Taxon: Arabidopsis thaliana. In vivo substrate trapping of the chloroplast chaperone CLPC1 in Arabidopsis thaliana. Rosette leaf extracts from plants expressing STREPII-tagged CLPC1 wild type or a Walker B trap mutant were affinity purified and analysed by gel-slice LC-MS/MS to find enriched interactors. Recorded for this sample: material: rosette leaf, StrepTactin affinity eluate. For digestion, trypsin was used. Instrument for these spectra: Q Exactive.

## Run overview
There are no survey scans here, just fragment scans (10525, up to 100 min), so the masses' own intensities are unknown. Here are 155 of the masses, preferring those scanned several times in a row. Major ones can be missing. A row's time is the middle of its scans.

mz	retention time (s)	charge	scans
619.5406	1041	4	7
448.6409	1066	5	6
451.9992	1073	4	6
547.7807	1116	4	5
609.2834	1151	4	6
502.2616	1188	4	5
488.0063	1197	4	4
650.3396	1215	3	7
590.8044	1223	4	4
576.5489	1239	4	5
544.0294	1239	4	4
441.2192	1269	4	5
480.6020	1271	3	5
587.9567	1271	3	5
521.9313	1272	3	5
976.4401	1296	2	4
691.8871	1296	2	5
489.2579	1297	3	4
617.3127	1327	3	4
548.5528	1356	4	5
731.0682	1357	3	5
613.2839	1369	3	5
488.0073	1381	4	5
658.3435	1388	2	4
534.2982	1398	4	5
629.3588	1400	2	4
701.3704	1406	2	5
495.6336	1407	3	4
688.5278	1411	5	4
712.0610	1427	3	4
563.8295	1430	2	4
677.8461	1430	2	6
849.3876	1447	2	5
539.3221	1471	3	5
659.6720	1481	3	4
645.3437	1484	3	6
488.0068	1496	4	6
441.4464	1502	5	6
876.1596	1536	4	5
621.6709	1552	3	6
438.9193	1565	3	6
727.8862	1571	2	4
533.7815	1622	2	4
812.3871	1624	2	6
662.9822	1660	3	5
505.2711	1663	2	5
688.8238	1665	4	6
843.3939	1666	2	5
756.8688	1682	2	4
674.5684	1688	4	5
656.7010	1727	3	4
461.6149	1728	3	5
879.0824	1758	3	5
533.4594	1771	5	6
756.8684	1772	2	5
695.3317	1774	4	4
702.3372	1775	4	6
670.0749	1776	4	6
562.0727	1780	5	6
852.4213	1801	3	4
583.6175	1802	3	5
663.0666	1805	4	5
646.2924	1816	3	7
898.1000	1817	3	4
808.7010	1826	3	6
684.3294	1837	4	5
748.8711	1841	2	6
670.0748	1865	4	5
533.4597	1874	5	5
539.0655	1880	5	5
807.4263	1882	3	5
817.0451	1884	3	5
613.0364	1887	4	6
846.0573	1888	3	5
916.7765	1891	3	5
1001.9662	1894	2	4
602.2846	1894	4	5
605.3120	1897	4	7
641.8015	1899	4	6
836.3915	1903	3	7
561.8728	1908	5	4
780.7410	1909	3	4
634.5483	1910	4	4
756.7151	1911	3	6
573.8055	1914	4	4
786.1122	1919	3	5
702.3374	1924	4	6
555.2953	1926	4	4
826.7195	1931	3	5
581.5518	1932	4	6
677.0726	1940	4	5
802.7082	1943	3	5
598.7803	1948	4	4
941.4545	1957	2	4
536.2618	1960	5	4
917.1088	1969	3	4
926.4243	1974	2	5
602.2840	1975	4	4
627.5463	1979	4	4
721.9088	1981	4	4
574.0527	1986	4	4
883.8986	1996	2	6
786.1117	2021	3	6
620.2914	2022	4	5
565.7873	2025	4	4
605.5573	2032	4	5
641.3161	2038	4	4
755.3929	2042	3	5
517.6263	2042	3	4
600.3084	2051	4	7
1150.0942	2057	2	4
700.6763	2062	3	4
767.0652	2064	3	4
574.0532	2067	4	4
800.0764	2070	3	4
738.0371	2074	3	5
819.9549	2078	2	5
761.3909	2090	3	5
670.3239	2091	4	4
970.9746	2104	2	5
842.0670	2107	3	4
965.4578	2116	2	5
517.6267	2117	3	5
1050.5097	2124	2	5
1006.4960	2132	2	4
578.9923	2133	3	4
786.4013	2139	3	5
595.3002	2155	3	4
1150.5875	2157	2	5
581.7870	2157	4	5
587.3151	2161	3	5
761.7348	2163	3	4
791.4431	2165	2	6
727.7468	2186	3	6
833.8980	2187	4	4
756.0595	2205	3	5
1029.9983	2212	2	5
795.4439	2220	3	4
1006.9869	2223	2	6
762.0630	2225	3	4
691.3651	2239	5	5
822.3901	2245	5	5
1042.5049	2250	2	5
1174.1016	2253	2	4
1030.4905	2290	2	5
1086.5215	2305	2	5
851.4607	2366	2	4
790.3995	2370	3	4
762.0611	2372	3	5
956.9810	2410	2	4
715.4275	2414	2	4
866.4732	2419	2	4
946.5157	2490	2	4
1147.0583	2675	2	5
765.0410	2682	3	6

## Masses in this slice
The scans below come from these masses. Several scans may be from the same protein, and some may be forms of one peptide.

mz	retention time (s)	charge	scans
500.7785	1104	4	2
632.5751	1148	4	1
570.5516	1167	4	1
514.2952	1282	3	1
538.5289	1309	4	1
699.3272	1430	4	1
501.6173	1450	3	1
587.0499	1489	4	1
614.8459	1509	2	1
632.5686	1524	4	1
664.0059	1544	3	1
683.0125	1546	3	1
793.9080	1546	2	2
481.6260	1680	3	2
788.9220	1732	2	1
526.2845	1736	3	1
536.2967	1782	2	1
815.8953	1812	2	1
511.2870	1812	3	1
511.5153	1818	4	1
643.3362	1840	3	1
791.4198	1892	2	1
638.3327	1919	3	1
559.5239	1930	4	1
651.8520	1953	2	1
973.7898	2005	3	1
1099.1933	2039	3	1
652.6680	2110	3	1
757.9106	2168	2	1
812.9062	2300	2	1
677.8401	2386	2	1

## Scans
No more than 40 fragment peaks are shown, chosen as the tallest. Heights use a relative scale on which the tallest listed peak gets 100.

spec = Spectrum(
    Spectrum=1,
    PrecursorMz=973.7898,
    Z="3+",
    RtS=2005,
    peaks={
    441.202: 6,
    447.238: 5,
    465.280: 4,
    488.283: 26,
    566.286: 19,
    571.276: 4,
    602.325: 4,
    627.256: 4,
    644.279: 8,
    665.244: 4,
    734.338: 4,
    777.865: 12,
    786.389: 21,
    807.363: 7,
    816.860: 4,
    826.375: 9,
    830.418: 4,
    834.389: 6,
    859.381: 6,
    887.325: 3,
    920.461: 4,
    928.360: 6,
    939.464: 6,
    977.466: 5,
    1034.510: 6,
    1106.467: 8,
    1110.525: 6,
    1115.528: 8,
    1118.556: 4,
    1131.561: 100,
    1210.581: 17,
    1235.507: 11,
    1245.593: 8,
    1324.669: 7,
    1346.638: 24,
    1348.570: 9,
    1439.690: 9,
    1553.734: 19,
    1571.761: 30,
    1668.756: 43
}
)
Candidates, best first:
- ALEEQYGGEEELPQTNPGFNNNPPFK, 99%
Protein: Ubiquitin C-terminal hydrolase 12 (UBP12, Q9FPT1)
Interpreted peaks: 488.283 is y4, 566.286 is y10^2+, 571.276 is b5, 602.325 is y5, 644.279 is int PGFNNN, 734.338 is b6, 777.865 is y14-NH3^2+, 786.389 is y14^2+, 830.418 is y7, 977.466 is y8, 1034.510 is y9, 1106.467 is b10, 1131.561 is y10, 1235.507 is b11, 1245.593 is y11, 1346.638 is y12, 1348.570 is b12, 1553.734 is y14-H2O, 1571.761 is y14

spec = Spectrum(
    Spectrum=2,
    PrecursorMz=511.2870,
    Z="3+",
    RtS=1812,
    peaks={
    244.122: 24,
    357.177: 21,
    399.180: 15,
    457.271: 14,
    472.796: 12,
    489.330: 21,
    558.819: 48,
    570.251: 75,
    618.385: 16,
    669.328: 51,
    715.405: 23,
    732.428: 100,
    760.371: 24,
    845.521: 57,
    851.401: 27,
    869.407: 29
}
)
Candidates, best first:
- QSTVGDVINELKTK, 90%
Protein: Ubiquitin C-terminal hydrolase 12 (UBP12, Q9FPT1) (or a close relative)
Interpreted peaks: 357.177 is int INE, 472.796 is y8^2+, 558.819 is y10^2+, 570.251 is b6-H2O, 618.385 is y5, 669.328 is b7-H2O, 715.405 is y6-NH3, 732.428 is y6, 845.521 is y7

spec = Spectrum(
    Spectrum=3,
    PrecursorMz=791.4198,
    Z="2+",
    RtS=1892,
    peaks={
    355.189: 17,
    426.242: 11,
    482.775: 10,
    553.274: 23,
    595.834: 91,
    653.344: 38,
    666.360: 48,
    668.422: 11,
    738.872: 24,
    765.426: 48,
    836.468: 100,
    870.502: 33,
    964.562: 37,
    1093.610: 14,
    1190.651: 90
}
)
Candidates, best first:
- LYDPEKAVLSYAGR, 99%
Protein: Ubiquitin C-terminal hydrolase 12 (UBP12, Q9FPT1)
Interpreted peaks: 482.775 is y9^2+, 553.274 is y5, 595.834 is y11^2+, 653.344 is y12^2+, 666.360 is y6, 765.426 is y7, 836.468 is y8, 964.562 is y9, 1093.610 is y10, 1190.651 is y11

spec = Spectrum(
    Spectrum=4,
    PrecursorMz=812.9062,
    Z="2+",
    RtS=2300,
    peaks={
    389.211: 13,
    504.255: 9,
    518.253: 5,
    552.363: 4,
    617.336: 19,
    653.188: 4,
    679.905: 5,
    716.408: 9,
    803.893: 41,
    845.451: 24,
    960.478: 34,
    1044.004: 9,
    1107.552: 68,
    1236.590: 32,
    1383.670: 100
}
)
Candidates, best first:
- QLFEFDEVLNSQR, 99%
Protein: Protein translocase subunit SECA1, chloroplastic (SECA1, Q9SYI0)
Interpreted peaks: 504.255 is y4, 518.253 is b4, 617.336 is y5, 716.408 is y6, 803.893 is precursor-H2O^2+, 845.451 is y7, 960.478 is y8, 1107.552 is y9, 1236.590 is y10, 1383.670 is y11

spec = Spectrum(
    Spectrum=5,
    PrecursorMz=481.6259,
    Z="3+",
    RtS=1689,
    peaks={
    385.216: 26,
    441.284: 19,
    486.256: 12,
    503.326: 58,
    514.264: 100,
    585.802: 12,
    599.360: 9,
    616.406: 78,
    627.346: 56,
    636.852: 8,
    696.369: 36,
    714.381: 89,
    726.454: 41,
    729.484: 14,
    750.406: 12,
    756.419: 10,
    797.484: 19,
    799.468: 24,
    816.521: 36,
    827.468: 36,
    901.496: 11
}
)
Candidates, best first:
- RLDELSIIDLKK, 99%
Protein: 5-amino-6-(5-phospho-D-ribitylamino)uracil phosphatase, chloroplastic (PYRP2, Q9LDD5)
Interpreted peaks: 385.216 is b3, 503.326 is y4, 514.264 is b4, 616.406 is y5, 627.346 is b5, 696.369 is b6-H2O, 714.381 is b6, 729.484 is y6, 799.468 is a7, 816.521 is y7, 827.468 is b7

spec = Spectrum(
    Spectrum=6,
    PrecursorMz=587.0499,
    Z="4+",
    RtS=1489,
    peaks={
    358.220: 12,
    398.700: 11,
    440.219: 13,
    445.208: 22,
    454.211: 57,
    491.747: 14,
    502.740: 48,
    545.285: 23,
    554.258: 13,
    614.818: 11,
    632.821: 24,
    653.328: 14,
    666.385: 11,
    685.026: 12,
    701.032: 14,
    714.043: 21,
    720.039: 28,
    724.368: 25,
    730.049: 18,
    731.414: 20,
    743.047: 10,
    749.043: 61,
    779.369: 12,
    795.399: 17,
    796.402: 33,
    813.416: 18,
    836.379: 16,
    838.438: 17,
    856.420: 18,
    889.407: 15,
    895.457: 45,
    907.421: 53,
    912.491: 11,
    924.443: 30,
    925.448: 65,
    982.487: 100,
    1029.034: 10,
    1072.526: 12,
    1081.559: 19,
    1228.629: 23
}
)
Candidates, best first:
- GVHFHNSQPLFVSGGDDYKIK, 90%
Protein: Coatomer subunit alpha-2 (At2g21390, Q9SJT9) (or a close relative)
Interpreted peaks: 445.208 is b8-H2O^2+, 454.211 is b8^2+, 491.747 is y9^2+, 502.740 is b9^2+, 614.818 is y11^2+, 632.821 is b11^2+, 666.385 is y5, 779.369 is b7, 838.438 is y7, 889.407 is b8-H2O, 895.457 is y8, 907.421 is b8, 982.487 is y9, 1081.559 is y10, 1228.629 is y11
Likely also present: VFEAAVEYSR, 2+, precursor 585.79. Ions: 554.258 is y4, 653.328 is y5, 724.368 is y6, 795.399 is y7, 924.443 is y8

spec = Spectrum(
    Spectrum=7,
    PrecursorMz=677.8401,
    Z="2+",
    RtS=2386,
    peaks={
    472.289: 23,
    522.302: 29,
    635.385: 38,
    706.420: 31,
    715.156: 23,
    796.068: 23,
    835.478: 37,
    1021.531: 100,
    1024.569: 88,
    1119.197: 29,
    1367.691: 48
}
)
Candidates, best first:
- EGFGEEAISLFR, 90%
Protein: Pentatricopeptide repeat-containing protein At4g18520, chloroplastic (PCMP-A2, Q0WNP3)
Interpreted peaks: 522.302 is y4, 635.385 is y5, 706.420 is y6, 835.478 is y7, 1021.531 is y9

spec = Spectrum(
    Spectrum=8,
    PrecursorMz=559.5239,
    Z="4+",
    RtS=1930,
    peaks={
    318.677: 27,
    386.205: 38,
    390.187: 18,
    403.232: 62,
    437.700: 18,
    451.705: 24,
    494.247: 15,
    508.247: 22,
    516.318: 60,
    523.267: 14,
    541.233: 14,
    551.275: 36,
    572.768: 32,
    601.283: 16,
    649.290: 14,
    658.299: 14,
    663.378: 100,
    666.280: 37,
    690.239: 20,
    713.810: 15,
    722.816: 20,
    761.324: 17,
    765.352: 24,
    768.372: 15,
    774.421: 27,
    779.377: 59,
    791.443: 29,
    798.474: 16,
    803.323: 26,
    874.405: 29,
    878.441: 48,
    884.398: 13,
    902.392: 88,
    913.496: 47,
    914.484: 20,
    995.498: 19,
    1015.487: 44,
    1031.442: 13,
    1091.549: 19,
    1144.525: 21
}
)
Candidates, best first:
- LGEHNIDVLEGNEQFINAAK with an aluminium ion in place of three protons (+23.958 Da); the site is not settled, 90%
Protein: Trypsin (P00761, Sus scrofa), a common contaminant
Interpreted peaks: 386.205 is y4-NH3, 403.232 is y4, 451.705 is b8^2+, 508.247 is b9^2+, 516.318 is y5, 572.768 is b10^2+, 601.283 is b11^2+, 649.290 is b12-H2O^2+, 658.299 is b12^2+, 663.378 is y6, 713.810 is b13-H2O^2+, 722.816 is b13^2+, 774.421 is y7-NH3, 791.443 is y7, 803.323 is b7, 874.405 is a8, 884.398 is b8-H2O, 902.392 is b8, 1015.487 is b9, 1091.549 is y10, 1144.525 is b10

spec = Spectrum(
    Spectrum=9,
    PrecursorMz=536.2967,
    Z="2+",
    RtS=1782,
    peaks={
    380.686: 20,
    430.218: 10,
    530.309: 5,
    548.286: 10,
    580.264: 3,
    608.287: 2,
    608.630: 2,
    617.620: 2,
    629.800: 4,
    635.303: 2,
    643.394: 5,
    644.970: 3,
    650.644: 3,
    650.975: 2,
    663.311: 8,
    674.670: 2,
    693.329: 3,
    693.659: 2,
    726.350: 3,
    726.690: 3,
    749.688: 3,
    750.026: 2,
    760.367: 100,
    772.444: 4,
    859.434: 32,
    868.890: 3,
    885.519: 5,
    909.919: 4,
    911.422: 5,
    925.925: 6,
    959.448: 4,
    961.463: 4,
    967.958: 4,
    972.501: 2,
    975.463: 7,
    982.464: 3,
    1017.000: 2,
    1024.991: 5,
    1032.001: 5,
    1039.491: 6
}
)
Candidates, best first:
- VIVPDFEPR, 99%
Protein: Ubiquitin-activating enzyme E1 1 (UBA1, P93028)
Interpreted peaks: 380.686 is y6^2+, 430.218 is y7^2+, 548.286 is y4, 663.311 is y5, 760.367 is y6, 859.434 is y7, 972.501 is y8

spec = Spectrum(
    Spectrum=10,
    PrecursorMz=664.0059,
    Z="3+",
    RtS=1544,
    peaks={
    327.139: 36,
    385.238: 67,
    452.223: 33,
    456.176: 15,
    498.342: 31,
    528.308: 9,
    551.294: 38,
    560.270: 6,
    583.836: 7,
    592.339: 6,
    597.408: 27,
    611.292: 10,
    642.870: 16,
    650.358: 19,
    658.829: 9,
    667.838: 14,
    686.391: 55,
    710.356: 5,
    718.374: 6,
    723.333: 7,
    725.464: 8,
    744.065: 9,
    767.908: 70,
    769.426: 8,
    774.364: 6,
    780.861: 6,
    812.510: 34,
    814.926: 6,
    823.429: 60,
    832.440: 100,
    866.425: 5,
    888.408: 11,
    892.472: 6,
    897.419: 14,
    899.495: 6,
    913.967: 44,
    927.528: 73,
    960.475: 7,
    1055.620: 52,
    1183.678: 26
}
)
Candidates, best first:
- YYEYSTQKDSQVIPIR, 99%
Protein: Coatomer subunit alpha-2 (At2g21390, Q9SJT9)
Interpreted peaks: 327.139 is b2, 456.176 is b3, 498.342 is y4, 528.308 is y9^2+, 583.836 is y10-NH3^2+, 592.339 is y10^2+, 597.408 is y5, 642.870 is y11^2+, 686.391 is y12^2+, 725.464 is y6, 767.908 is y13^2+, 812.510 is y7, 823.429 is y14-H2O^2+, 832.440 is y14^2+, 913.967 is y15^2+, 927.528 is y8, 1055.620 is y9, 1183.678 is y10

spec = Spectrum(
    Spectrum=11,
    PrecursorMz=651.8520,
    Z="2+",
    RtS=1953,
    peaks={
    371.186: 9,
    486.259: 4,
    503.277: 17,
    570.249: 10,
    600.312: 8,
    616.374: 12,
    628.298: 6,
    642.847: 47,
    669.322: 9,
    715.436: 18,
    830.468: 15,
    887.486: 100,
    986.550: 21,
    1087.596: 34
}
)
Candidates, best first:
- QSTVGDVINELK, 99%
Protein: Ubiquitin C-terminal hydrolase 12 (UBP12, Q9FPT1) (or a close relative)
Interpreted peaks: 486.259 is y4-NH3, 503.277 is y4, 570.249 is b6-H2O, 616.374 is y5, 642.847 is precursor-H2O^2+, 669.322 is b7-H2O, 715.436 is y6, 830.468 is y7, 887.486 is y8, 986.550 is y9, 1087.596 is y10

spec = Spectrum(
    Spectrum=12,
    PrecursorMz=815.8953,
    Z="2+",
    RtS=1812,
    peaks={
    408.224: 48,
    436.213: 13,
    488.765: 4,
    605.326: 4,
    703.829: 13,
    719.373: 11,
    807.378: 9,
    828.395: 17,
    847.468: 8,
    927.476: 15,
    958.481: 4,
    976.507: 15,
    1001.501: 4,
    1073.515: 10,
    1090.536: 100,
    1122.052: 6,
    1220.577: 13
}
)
Candidates, best first:
- (-17.03)-QLWEDEKNTESLR, 99%
Protein: Disease resistance protein RPP2B (RPP2B, F4JT80)
Interpreted peaks: 488.765 is y8^2+, 605.326 is y5, 703.829 is y11^2+, 719.373 is y6, 807.378 is precursor-NH3^2+, 847.468 is y7, 958.481 is y8-H2O, 976.507 is y8, 1073.515 is y9-H2O, 1220.577 is y10

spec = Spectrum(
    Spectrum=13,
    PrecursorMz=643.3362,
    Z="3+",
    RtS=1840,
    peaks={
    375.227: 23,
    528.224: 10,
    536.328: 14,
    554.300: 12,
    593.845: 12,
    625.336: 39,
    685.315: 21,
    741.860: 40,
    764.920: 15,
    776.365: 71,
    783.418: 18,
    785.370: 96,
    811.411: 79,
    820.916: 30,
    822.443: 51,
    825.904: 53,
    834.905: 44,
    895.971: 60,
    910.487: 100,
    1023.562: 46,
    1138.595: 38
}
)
Candidates, best first:
- HFDQVDDQDRLLSVLK, 99%
Protein: Protein EXECUTER 1, chloroplastic (EX1, Q93YW0)
Interpreted peaks: 528.224 is b4, 536.328 is y9^2+, 593.845 is y10^2+, 685.315 is b11^2+, 741.860 is b12^2+, 764.920 is y13^2+, 776.365 is b13-H2O^2+, 785.370 is b13^2+, 822.443 is y14^2+, 825.904 is b14-H2O^2+, 834.905 is b14^2+, 895.971 is y15^2+

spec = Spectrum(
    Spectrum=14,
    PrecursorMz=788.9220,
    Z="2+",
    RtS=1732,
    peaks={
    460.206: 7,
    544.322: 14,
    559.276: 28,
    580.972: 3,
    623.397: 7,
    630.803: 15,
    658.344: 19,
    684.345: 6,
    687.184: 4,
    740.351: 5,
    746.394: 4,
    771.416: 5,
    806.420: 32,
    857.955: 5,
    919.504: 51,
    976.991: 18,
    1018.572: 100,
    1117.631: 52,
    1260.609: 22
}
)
Candidates, best first:
- SEDKVVIFDLQQR, 90%
Protein: Coatomer subunit alpha-2 (At2g21390, Q9SJT9) (or a close relative)
Interpreted peaks: 460.206 is b4, 544.322 is y4, 559.276 is b5, 658.344 is b6, 806.420 is y6, 919.504 is y7, 1018.572 is y8

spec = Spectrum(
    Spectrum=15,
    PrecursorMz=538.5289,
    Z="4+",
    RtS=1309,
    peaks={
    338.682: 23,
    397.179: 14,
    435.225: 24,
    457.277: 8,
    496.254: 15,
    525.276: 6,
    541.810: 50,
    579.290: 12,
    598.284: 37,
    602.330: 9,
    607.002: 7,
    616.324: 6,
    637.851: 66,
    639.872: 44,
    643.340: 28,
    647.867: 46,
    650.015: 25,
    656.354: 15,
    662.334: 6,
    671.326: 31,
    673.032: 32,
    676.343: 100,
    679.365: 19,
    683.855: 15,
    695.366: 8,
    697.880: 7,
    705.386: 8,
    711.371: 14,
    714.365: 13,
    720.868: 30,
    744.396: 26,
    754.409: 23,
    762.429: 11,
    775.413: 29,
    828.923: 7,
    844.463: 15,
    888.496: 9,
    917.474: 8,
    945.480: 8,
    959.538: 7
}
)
Candidates, best first:
- SATHVFAASDRPTVIYSSNK, 90%
Protein: DNA damage-binding protein 1a (DDB1A, Q9M0V3)
Interpreted peaks: 397.179 is b4, 435.225 is y4, 496.254 is b5, 598.284 is y5, 662.334 is b13-H2O^2+, 671.326 is b13^2+, 683.855 is y12^2+, 711.371 is y6, 714.365 is b7, 720.868 is b14^2+

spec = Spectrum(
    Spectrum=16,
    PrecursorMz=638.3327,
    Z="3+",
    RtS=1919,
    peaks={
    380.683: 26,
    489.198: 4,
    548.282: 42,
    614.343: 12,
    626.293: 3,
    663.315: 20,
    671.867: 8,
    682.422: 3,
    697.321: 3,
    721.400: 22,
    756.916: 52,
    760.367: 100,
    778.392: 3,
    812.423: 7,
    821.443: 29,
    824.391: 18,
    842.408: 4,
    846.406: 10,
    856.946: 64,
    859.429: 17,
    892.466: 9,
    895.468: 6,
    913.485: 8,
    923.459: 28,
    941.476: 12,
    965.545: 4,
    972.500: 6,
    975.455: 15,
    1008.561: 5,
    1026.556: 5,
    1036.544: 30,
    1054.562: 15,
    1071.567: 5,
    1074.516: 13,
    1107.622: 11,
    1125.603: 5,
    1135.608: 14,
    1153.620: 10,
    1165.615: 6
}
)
Relative to scan 9, this peptide measures about 841.40 Da heavier. The peaks in common include that scan's y4, y5, y6, y6^2+, y7 and y8.
Candidates, best first:
- EAAEAVDRVIVPDFEPR, 99%
Protein: Ubiquitin-activating enzyme E1 1 (UBA1, P93028)
Interpreted peaks: 380.683 is y6^2+, 489.198 is int PDFE, 548.282 is y4, 614.343 is y10^2+, 663.315 is y5, 671.867 is y11^2+, 721.400 is y12^2+, 756.916 is y13^2+, 760.367 is y6, 812.423 is y14-H2O^2+, 821.443 is y14^2+, 824.391 is b8-H2O, 842.408 is b8, 856.946 is y15^2+, 859.429 is y7, 892.466 is y16^2+, 923.459 is b9-H2O, 941.476 is b9, 972.500 is y8, 1026.556 is a10, 1036.544 is b10-H2O, 1054.562 is b10, 1071.567 is y9, 1135.608 is b11-H2O, 1153.620 is b11

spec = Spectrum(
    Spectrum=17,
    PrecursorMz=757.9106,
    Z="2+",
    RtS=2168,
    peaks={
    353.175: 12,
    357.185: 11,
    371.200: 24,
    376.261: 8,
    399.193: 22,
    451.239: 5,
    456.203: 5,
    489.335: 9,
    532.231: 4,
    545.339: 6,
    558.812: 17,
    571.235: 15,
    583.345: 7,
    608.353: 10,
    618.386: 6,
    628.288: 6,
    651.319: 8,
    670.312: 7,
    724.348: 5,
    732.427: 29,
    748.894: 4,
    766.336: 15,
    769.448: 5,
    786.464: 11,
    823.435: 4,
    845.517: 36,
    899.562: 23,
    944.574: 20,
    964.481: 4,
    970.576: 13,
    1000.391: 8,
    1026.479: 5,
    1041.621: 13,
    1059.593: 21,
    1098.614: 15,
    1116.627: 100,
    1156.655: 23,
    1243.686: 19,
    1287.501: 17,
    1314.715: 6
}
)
Against scan 2, the neutral mass is about 17.03 Da lighter. Recurring here: that scan's y5, y6, y7 and y10^2+.
Candidates, best first:
- (-17.03)-QSTVGDVINELKTK, 99%
Protein: Ubiquitin C-terminal hydrolase 12 (UBP12, Q9FPT1) (or a close relative)
Interpreted peaks: 376.261 is y3, 399.193 is b4, 456.203 is b5, 489.335 is y4, 558.812 is y10^2+, 571.235 is b6, 608.353 is y11^2+, 618.386 is y5, 670.312 is b7, 732.427 is y6, 748.894 is precursor-H2O^2+, 845.517 is y7, 944.574 is y8, 1026.479 is b10, 1059.593 is y9, 1098.614 is y10-H2O, 1116.627 is y10

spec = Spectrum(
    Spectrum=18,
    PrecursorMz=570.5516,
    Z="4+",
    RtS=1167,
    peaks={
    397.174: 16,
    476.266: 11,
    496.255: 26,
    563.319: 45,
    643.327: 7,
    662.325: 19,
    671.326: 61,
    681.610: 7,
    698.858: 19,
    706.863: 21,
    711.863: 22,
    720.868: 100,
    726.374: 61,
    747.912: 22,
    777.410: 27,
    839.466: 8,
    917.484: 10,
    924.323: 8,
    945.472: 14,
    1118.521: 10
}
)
Compared with scan 15, this peptide measures about 128.09 Da heavier. Shared peaks include scan 15's b5, b13^2+ and b14^2+. Moved by the same mass, divided by the ion's charge: scan 15's y4 to 563.319 (y5 here), y5 to 726.374 (y6 here), y6 to 839.466 (y7 here), y12^2+ to 747.912 (y13^2+ here).
Candidates, best first:
- SATHVFAASDRPTVIYSSNKK, 90%
Protein: DNA damage-binding protein 1a (DDB1A, Q9M0V3)
Interpreted peaks: 496.255 is b5, 563.319 is y5, 643.327 is b6, 662.325 is b13-H2O^2+, 671.326 is b13^2+, 711.863 is b14-H2O^2+, 720.868 is b14^2+, 726.374 is y6, 747.912 is y13^2+, 777.410 is b15^2+, 839.466 is y7

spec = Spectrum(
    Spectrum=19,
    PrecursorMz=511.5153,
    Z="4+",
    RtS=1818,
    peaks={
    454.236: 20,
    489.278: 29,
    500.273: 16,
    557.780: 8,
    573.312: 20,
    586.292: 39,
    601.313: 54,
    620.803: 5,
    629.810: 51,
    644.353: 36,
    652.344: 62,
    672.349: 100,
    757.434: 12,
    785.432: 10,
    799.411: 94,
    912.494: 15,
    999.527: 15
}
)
Candidates, best first:
- ERPAFALSGDSLFYAKDR, 99%
Protein: Coatomer subunit alpha-2 (At2g21390, Q9SJT9) (or a close relative)
Interpreted peaks: 454.236 is b4, 489.278 is y4, 500.273 is y8^2+, 557.780 is y9^2+, 573.312 is a5, 586.292 is y10^2+, 601.313 is b5, 620.803 is y11-H2O^2+, 629.810 is y11^2+, 644.353 is a6, 652.344 is y5, 672.349 is b6, 757.434 is a7, 785.432 is b7, 799.411 is y6, 912.494 is y7, 999.527 is y8

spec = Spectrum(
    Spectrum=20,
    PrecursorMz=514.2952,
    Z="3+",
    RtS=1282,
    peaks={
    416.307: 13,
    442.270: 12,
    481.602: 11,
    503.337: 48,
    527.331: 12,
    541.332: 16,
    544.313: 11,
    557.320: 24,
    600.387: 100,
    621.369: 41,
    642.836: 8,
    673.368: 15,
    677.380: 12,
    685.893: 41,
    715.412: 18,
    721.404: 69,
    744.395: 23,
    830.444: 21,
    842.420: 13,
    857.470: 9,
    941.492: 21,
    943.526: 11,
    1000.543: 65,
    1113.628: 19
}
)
Candidates, best first:
- VAEKLGLDDPSKLR, 99%
Protein: Ubiquitin C-terminal hydrolase 12 (UBP12, Q9FPT1) (or a close relative)
Interpreted peaks: 416.307 is y3, 442.270 is int AEKL, 503.337 is y4, 541.332 is b5, 557.320 is y10^2+, 600.387 is y5, 621.369 is y11^2+, 677.380 is y12-NH3^2+, 685.893 is y12^2+, 715.412 is y6, 721.404 is y13^2+, 830.444 is y7, 941.492 is b9, 943.526 is y8, 1000.543 is y9, 1113.628 is y10

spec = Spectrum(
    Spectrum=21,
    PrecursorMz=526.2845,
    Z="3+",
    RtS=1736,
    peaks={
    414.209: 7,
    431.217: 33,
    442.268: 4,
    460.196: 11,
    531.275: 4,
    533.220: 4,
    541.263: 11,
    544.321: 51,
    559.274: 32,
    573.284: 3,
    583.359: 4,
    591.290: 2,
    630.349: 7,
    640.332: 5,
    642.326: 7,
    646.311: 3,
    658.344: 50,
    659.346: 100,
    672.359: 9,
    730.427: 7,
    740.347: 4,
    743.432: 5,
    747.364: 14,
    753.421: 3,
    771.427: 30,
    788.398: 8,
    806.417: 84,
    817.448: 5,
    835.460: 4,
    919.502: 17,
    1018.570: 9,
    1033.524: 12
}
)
The same neutral mass as scan 14, in a different charge state and at about the same time. Shared peaks include scan 14's b5, b6, y4, y6, y7 and y8.
Candidates, best first:
- SEDKVVIFDLQQR, 99%
Protein: Coatomer subunit alpha-2 (At2g21390, Q9SJT9) (or a close relative)
Interpreted peaks: 414.209 is y3-NH3, 442.268 is int DKVV, 531.275 is a5, 541.263 is b5-H2O, 544.321 is y4, 559.274 is b5, 630.349 is a6, 640.332 is b6-H2O, 642.326 is y5-NH3, 658.344 is b6, 659.346 is y5, 743.432 is a7, 753.421 is b7-H2O, 771.427 is b7, 806.417 is y6, 919.502 is y7, 1018.570 is y8, 1033.524 is b9

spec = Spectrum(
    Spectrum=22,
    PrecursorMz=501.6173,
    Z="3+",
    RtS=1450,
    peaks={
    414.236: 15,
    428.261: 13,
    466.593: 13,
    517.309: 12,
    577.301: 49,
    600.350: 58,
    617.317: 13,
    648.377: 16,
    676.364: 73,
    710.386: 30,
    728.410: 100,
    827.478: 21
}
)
Candidates, best first:
- DGKLYVVQTRPQV, 90%
Protein: Alpha-glucan water dikinase 1, chloroplastic (GWD1, Q9SAC6)
Interpreted peaks: 414.236 is b4, 577.301 is b5, 600.350 is y5, 648.377 is a6, 676.364 is b6, 728.410 is y6, 827.478 is y7

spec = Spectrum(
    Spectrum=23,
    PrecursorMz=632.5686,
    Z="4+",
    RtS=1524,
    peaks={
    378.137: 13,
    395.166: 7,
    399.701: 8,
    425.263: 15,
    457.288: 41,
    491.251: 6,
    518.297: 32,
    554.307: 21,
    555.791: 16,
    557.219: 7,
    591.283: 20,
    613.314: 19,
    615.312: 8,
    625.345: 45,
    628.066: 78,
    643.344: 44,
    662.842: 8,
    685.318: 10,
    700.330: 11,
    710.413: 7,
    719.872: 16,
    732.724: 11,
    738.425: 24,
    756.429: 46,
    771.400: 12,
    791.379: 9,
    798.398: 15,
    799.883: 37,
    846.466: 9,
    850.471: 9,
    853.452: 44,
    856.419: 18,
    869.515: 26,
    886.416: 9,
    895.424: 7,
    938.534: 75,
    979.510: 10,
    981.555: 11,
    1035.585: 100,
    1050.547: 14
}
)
Candidates, best first:
- ESDKDKIIC(+57.02)NVDEKDIAEHLR, 99%
Protein: Ubiquitin C-terminal hydrolase 12 (UBP12, Q9FPT1) (or a close relative)
Interpreted peaks: 399.701 is b7-H2O^2+, 425.263 is y3, 554.307 is y4, 555.791 is y9^2+, 557.219 is b5-H2O, 613.314 is y10^2+, 625.345 is y5, 628.066 is precursor-H2O^4+, 662.842 is y11^2+, 685.318 is b6-H2O, 700.330 is b12-H2O^2+, 719.872 is y12^2+, 732.724 is y18^3+, 738.425 is y6, 791.379 is y13-NH3^2+, 798.398 is b7-H2O, 799.883 is y13^2+, 853.452 is y7, 856.419 is y14^2+, 886.416 is b15-H2O^2+, 895.424 is b15^2+, 981.555 is y8

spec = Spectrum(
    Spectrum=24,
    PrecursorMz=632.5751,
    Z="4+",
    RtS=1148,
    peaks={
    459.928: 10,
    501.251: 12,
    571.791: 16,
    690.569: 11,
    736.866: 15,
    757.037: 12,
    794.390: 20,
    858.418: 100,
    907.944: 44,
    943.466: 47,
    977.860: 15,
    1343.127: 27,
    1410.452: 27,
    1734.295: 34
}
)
Candidates, best first:
- SEVLNVAVGADGEKPKEEEERNK, 60%
Protein: SWI/SNF complex subunit SWI3D (SWI3D, Q8VY05), if the peptide is right
Interpreted peaks: 736.866 is y12^2+, 794.390 is y13^2+, 858.418 is y15^2+, 907.944 is y16^2+, 943.466 is y17^2+

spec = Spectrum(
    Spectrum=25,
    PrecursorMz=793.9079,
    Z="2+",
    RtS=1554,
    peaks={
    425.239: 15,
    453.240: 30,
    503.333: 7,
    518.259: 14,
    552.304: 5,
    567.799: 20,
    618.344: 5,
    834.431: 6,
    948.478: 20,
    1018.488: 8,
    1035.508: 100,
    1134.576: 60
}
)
Candidates, best first:
- (-17.03)-QDIIVSNSEDKSIR, 90%
Protein: Coatomer subunit alpha-2 (At2g21390, Q9SJT9) (or a close relative)
Interpreted peaks: 425.239 is a4, 453.240 is b4, 503.333 is y4, 518.259 is y9^2+, 552.304 is b5, 567.799 is y10^2+, 834.431 is y7, 948.478 is y8, 1018.488 is y9-NH3, 1035.508 is y9, 1134.576 is y10

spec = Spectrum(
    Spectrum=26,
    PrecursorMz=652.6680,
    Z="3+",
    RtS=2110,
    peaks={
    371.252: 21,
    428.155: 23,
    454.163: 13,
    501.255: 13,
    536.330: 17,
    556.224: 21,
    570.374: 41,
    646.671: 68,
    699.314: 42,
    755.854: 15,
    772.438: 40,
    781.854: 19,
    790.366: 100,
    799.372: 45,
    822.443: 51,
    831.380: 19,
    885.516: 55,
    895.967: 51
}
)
Relative to scan 13, the neutral mass is about 28.00 Da heavier. Recurring here: scan 13's y9^2+, y14^2+ and y15^2+. Shifted by that mass, divided by the ion's charge: scan 13's b4 to 556.224, b11^2+ to 699.314, b12^2+ to 755.854, b13^2+ to 799.372.
Candidates, best first:
- (+27.99)-HFDQVDDQDRLLSVLK, 85%
Protein: Protein EXECUTER 1, chloroplastic (EX1, Q93YW0)
Interpreted peaks: 428.155 is b3, 536.330 is y9^2+, 556.224 is b4, 646.671 is precursor-H2O^3+, 699.314 is b11^2+, 755.854 is b12^2+, 790.366 is b13-H2O^2+, 799.372 is b13^2+, 822.443 is y14^2+, 895.967 is y15^2+

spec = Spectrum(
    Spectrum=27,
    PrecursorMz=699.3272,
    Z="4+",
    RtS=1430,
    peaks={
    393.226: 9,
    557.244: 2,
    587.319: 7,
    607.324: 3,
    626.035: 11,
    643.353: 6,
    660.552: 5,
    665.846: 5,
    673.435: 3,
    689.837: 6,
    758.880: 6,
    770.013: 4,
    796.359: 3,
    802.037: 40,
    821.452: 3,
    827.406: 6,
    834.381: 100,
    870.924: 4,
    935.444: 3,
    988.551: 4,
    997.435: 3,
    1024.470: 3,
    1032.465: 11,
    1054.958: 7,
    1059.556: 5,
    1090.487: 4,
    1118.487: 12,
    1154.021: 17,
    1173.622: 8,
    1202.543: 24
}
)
Candidates, best first:
- GVHPPAGDYC(+57.02)SHADRDHTTLVDAFR, 99%
Protein: Coatomer subunit beta'-1 (At1g79990, Q9CAA0)
Interpreted peaks: 393.226 is y3, 607.324 is y5, 626.035 is y22^4+, 665.846 is y11^2+, 758.880 is y13^2+, 802.037 is y21^3+, 821.452 is y7, 827.406 is y14^2+, 834.381 is y22^3+, 870.924 is y15^2+, 1032.465 is y17^2+, 1059.556 is y9, 1118.487 is y19^2+, 1154.021 is y20^2+, 1202.543 is y21^2+

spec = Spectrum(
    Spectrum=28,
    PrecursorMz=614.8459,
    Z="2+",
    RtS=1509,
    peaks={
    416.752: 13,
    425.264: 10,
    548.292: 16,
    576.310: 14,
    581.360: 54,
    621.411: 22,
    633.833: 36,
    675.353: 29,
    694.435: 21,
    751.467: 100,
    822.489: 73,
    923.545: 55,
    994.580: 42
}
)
Candidates, best first:
- FSATAGLGVIHR, 99%
Protein: 26S proteasome non-ATPase regulatory subunit 1 homolog A (RPN2A, O48844) (or a close relative)
Interpreted peaks: 425.264 is y3, 581.360 is y5, 694.435 is y6, 751.467 is y7, 822.489 is y8, 923.545 is y9, 994.580 is y10

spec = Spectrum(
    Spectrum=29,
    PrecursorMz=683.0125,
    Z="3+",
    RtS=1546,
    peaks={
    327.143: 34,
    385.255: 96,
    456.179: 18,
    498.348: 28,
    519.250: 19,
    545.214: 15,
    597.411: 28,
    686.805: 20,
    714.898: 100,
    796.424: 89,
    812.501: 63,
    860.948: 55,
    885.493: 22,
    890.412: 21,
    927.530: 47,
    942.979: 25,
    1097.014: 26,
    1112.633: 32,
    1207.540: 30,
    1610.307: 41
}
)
Relative to scan 10, this peptide measures about 57.02 Da heavier. The peaks in common include scan 10's b3, y4, y5, y7 and y8. Shifted by that mass, divided by the ion's charge: that scan's y9 to 1112.633, y12^2+ to 714.898, y13^2+ to 796.424, y14^2+ to 860.948.
Candidates, best first:
- YYEYSTQK(+57.02)DSQVIPIR, 75%
Protein: Coatomer subunit alpha-2 (At2g21390, Q9SJT9), if the peptide is right
Interpreted peaks: 385.255 is y3, 456.179 is b3, 498.348 is y4, 597.411 is y5, 714.898 is y12^2+, 796.424 is y13^2+, 812.501 is y7, 860.948 is y14^2+, 927.530 is y8, 1112.633 is y9

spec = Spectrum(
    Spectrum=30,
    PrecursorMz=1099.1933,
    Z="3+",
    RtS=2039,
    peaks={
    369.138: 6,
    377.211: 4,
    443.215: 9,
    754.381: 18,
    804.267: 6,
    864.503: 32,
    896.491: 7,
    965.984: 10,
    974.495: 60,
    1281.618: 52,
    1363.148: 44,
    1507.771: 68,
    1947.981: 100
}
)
Compared with scan 1, this peptide measures about 376.21 Da heavier. Moved by the same mass, divided by the ion's charge: scan 1's y4 to 864.503 (y7 here), y10 to 1507.771 (y13 here), y10^2+ to 754.381 (y13^2+ here), y14 to 1947.981 (y17 here), y14^2+ to 974.495 (y17^2+ here).
Candidates, best first:
- ALEEQYGGEEELPQTNPGFNNNPPFKFTK, 60%
Protein: Ubiquitin C-terminal hydrolase 12 (UBP12, Q9FPT1), if the peptide is right
Interpreted peaks: 443.215 is b4, 754.381 is y13^2+, 864.503 is y7, 965.984 is y17-NH3^2+, 974.495 is y17^2+, 1281.618 is y23^2+, 1363.148 is y24^2+, 1507.771 is y13, 1947.981 is y17

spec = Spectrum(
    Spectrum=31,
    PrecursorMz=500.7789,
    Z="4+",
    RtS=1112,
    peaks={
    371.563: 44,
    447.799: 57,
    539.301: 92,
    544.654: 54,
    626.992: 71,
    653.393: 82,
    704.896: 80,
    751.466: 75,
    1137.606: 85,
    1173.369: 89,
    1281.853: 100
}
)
Candidates, best first:
- VAFHHATKEEVVIHNIR, 60%
Protein: Ubiquitin C-terminal hydrolase 12 (UBP12, Q9FPT1), if the peptide is right
Interpreted peaks: 539.301 is y4, 704.896 is y12^2+, 751.466 is y6

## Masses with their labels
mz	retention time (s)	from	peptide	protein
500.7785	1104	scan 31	VAFHHATKEEVVIHNIR (uncertain)	UBP12, if the peptide is right
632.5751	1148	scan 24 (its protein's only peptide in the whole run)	SEVLNVAVGADGEKPKEEEERNK (uncertain)	SWI3D, if the peptide is right (rests on one peptide)
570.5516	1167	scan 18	SATHVFAASDRPTVIYSSNKK	DDB1A
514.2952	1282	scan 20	VAEKLGLDDPSKLR	UBP12 (or a close relative)
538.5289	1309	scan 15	SATHVFAASDRPTVIYSSNK	DDB1A
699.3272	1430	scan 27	GVHPPAGDYC(+57.02)SHADRDHTTLVDAFR	At1g79990
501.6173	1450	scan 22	DGKLYVVQTRPQV	GWD1
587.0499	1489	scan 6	GVHFHNSQPLFVSGGDDYKIK	At2g21390 (or a close relative)
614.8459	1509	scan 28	FSATAGLGVIHR	RPN2A (or a close relative)
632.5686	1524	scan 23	ESDKDKIIC(+57.02)NVDEKDIAEHLR	UBP12 (or a close relative)
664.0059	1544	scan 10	YYEYSTQKDSQVIPIR	At2g21390
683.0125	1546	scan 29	YYEYSTQK(+57.02)DSQVIPIR (uncertain)	At2g21390, if the peptide is right
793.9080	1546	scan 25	(-17.03)-QDIIVSNSEDKSIR	At2g21390 (or a close relative)
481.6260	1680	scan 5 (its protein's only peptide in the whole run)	RLDELSIIDLKK	PYRP2 (rests on one peptide)
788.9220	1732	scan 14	SEDKVVIFDLQQR	At2g21390 (or a close relative)
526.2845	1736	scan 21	SEDKVVIFDLQQR	At2g21390 (or a close relative)
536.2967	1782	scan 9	VIVPDFEPR	UBA1
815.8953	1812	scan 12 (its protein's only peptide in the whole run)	(-17.03)-QLWEDEKNTESLR	RPP2B (rests on one peptide)
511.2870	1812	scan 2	QSTVGDVINELKTK	UBP12 (or a close relative)
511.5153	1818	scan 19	ERPAFALSGDSLFYAKDR	At2g21390 (or a close relative)
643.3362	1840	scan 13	HFDQVDDQDRLLSVLK	EX1
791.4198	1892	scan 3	LYDPEKAVLSYAGR	UBP12
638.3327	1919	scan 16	EAAEAVDRVIVPDFEPR	UBA1
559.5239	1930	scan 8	LGEHNIDVLEGNEQFINAAK + an aluminium ion in place of three protons (+23.958 Da) (site open)	Trypsin (P00761) of Sus scrofa, a contaminant
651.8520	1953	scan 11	QSTVGDVINELK	UBP12 (or a close relative)
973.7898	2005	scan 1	ALEEQYGGEEELPQTNPGFNNNPPFK	UBP12
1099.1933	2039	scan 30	ALEEQYGGEEELPQTNPGFNNNPPFKFTK (uncertain)	UBP12, if the peptide is right
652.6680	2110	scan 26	(+27.99)-HFDQVDDQDRLLSVLK	EX1
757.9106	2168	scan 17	(-17.03)-QSTVGDVINELKTK	UBP12 (or a close relative)
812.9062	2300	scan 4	QLFEFDEVLNSQR	SECA1
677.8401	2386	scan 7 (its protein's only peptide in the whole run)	EGFGEEAISLFR	PCMP-A2 (rests on one peptide)

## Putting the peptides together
- Scans 1, 2, 3, 11, 17, 20 and 23: 6 peptides of Ubiquitin C-terminal hydrolase 12 (UBP12, Q9FPT1). These scans cover residues 484-509, 524-544, 698-711, 834-847 and 925-938 of its 1116 residues. 4 of the peptides could also come from a close relative. Scans 30 and 31 may belong here too.
- Scans 6, 10, 14, 19, 21 and 25: 5 peptides of Coatomer subunit alpha-2 (At2g21390, Q9SJT9). These scans cover residues 56-76, 260-273, 321-338, 342-357 and 470-482 of its 1218 residues. 4 of the peptides could also come from a close relative. Scan 29 may belong here too.
- Scans 9 and 16: 2 peptides of Ubiquitin-activating enzyme E1 1 (UBA1, P93028). These scans cover residues 814-830 of its 1080 residues.
- Scans 15 and 18: 2 peptides of DNA damage-binding protein 1a (DDB1A, Q9M0V3). These scans cover residues 639-659 of its 1088 residues.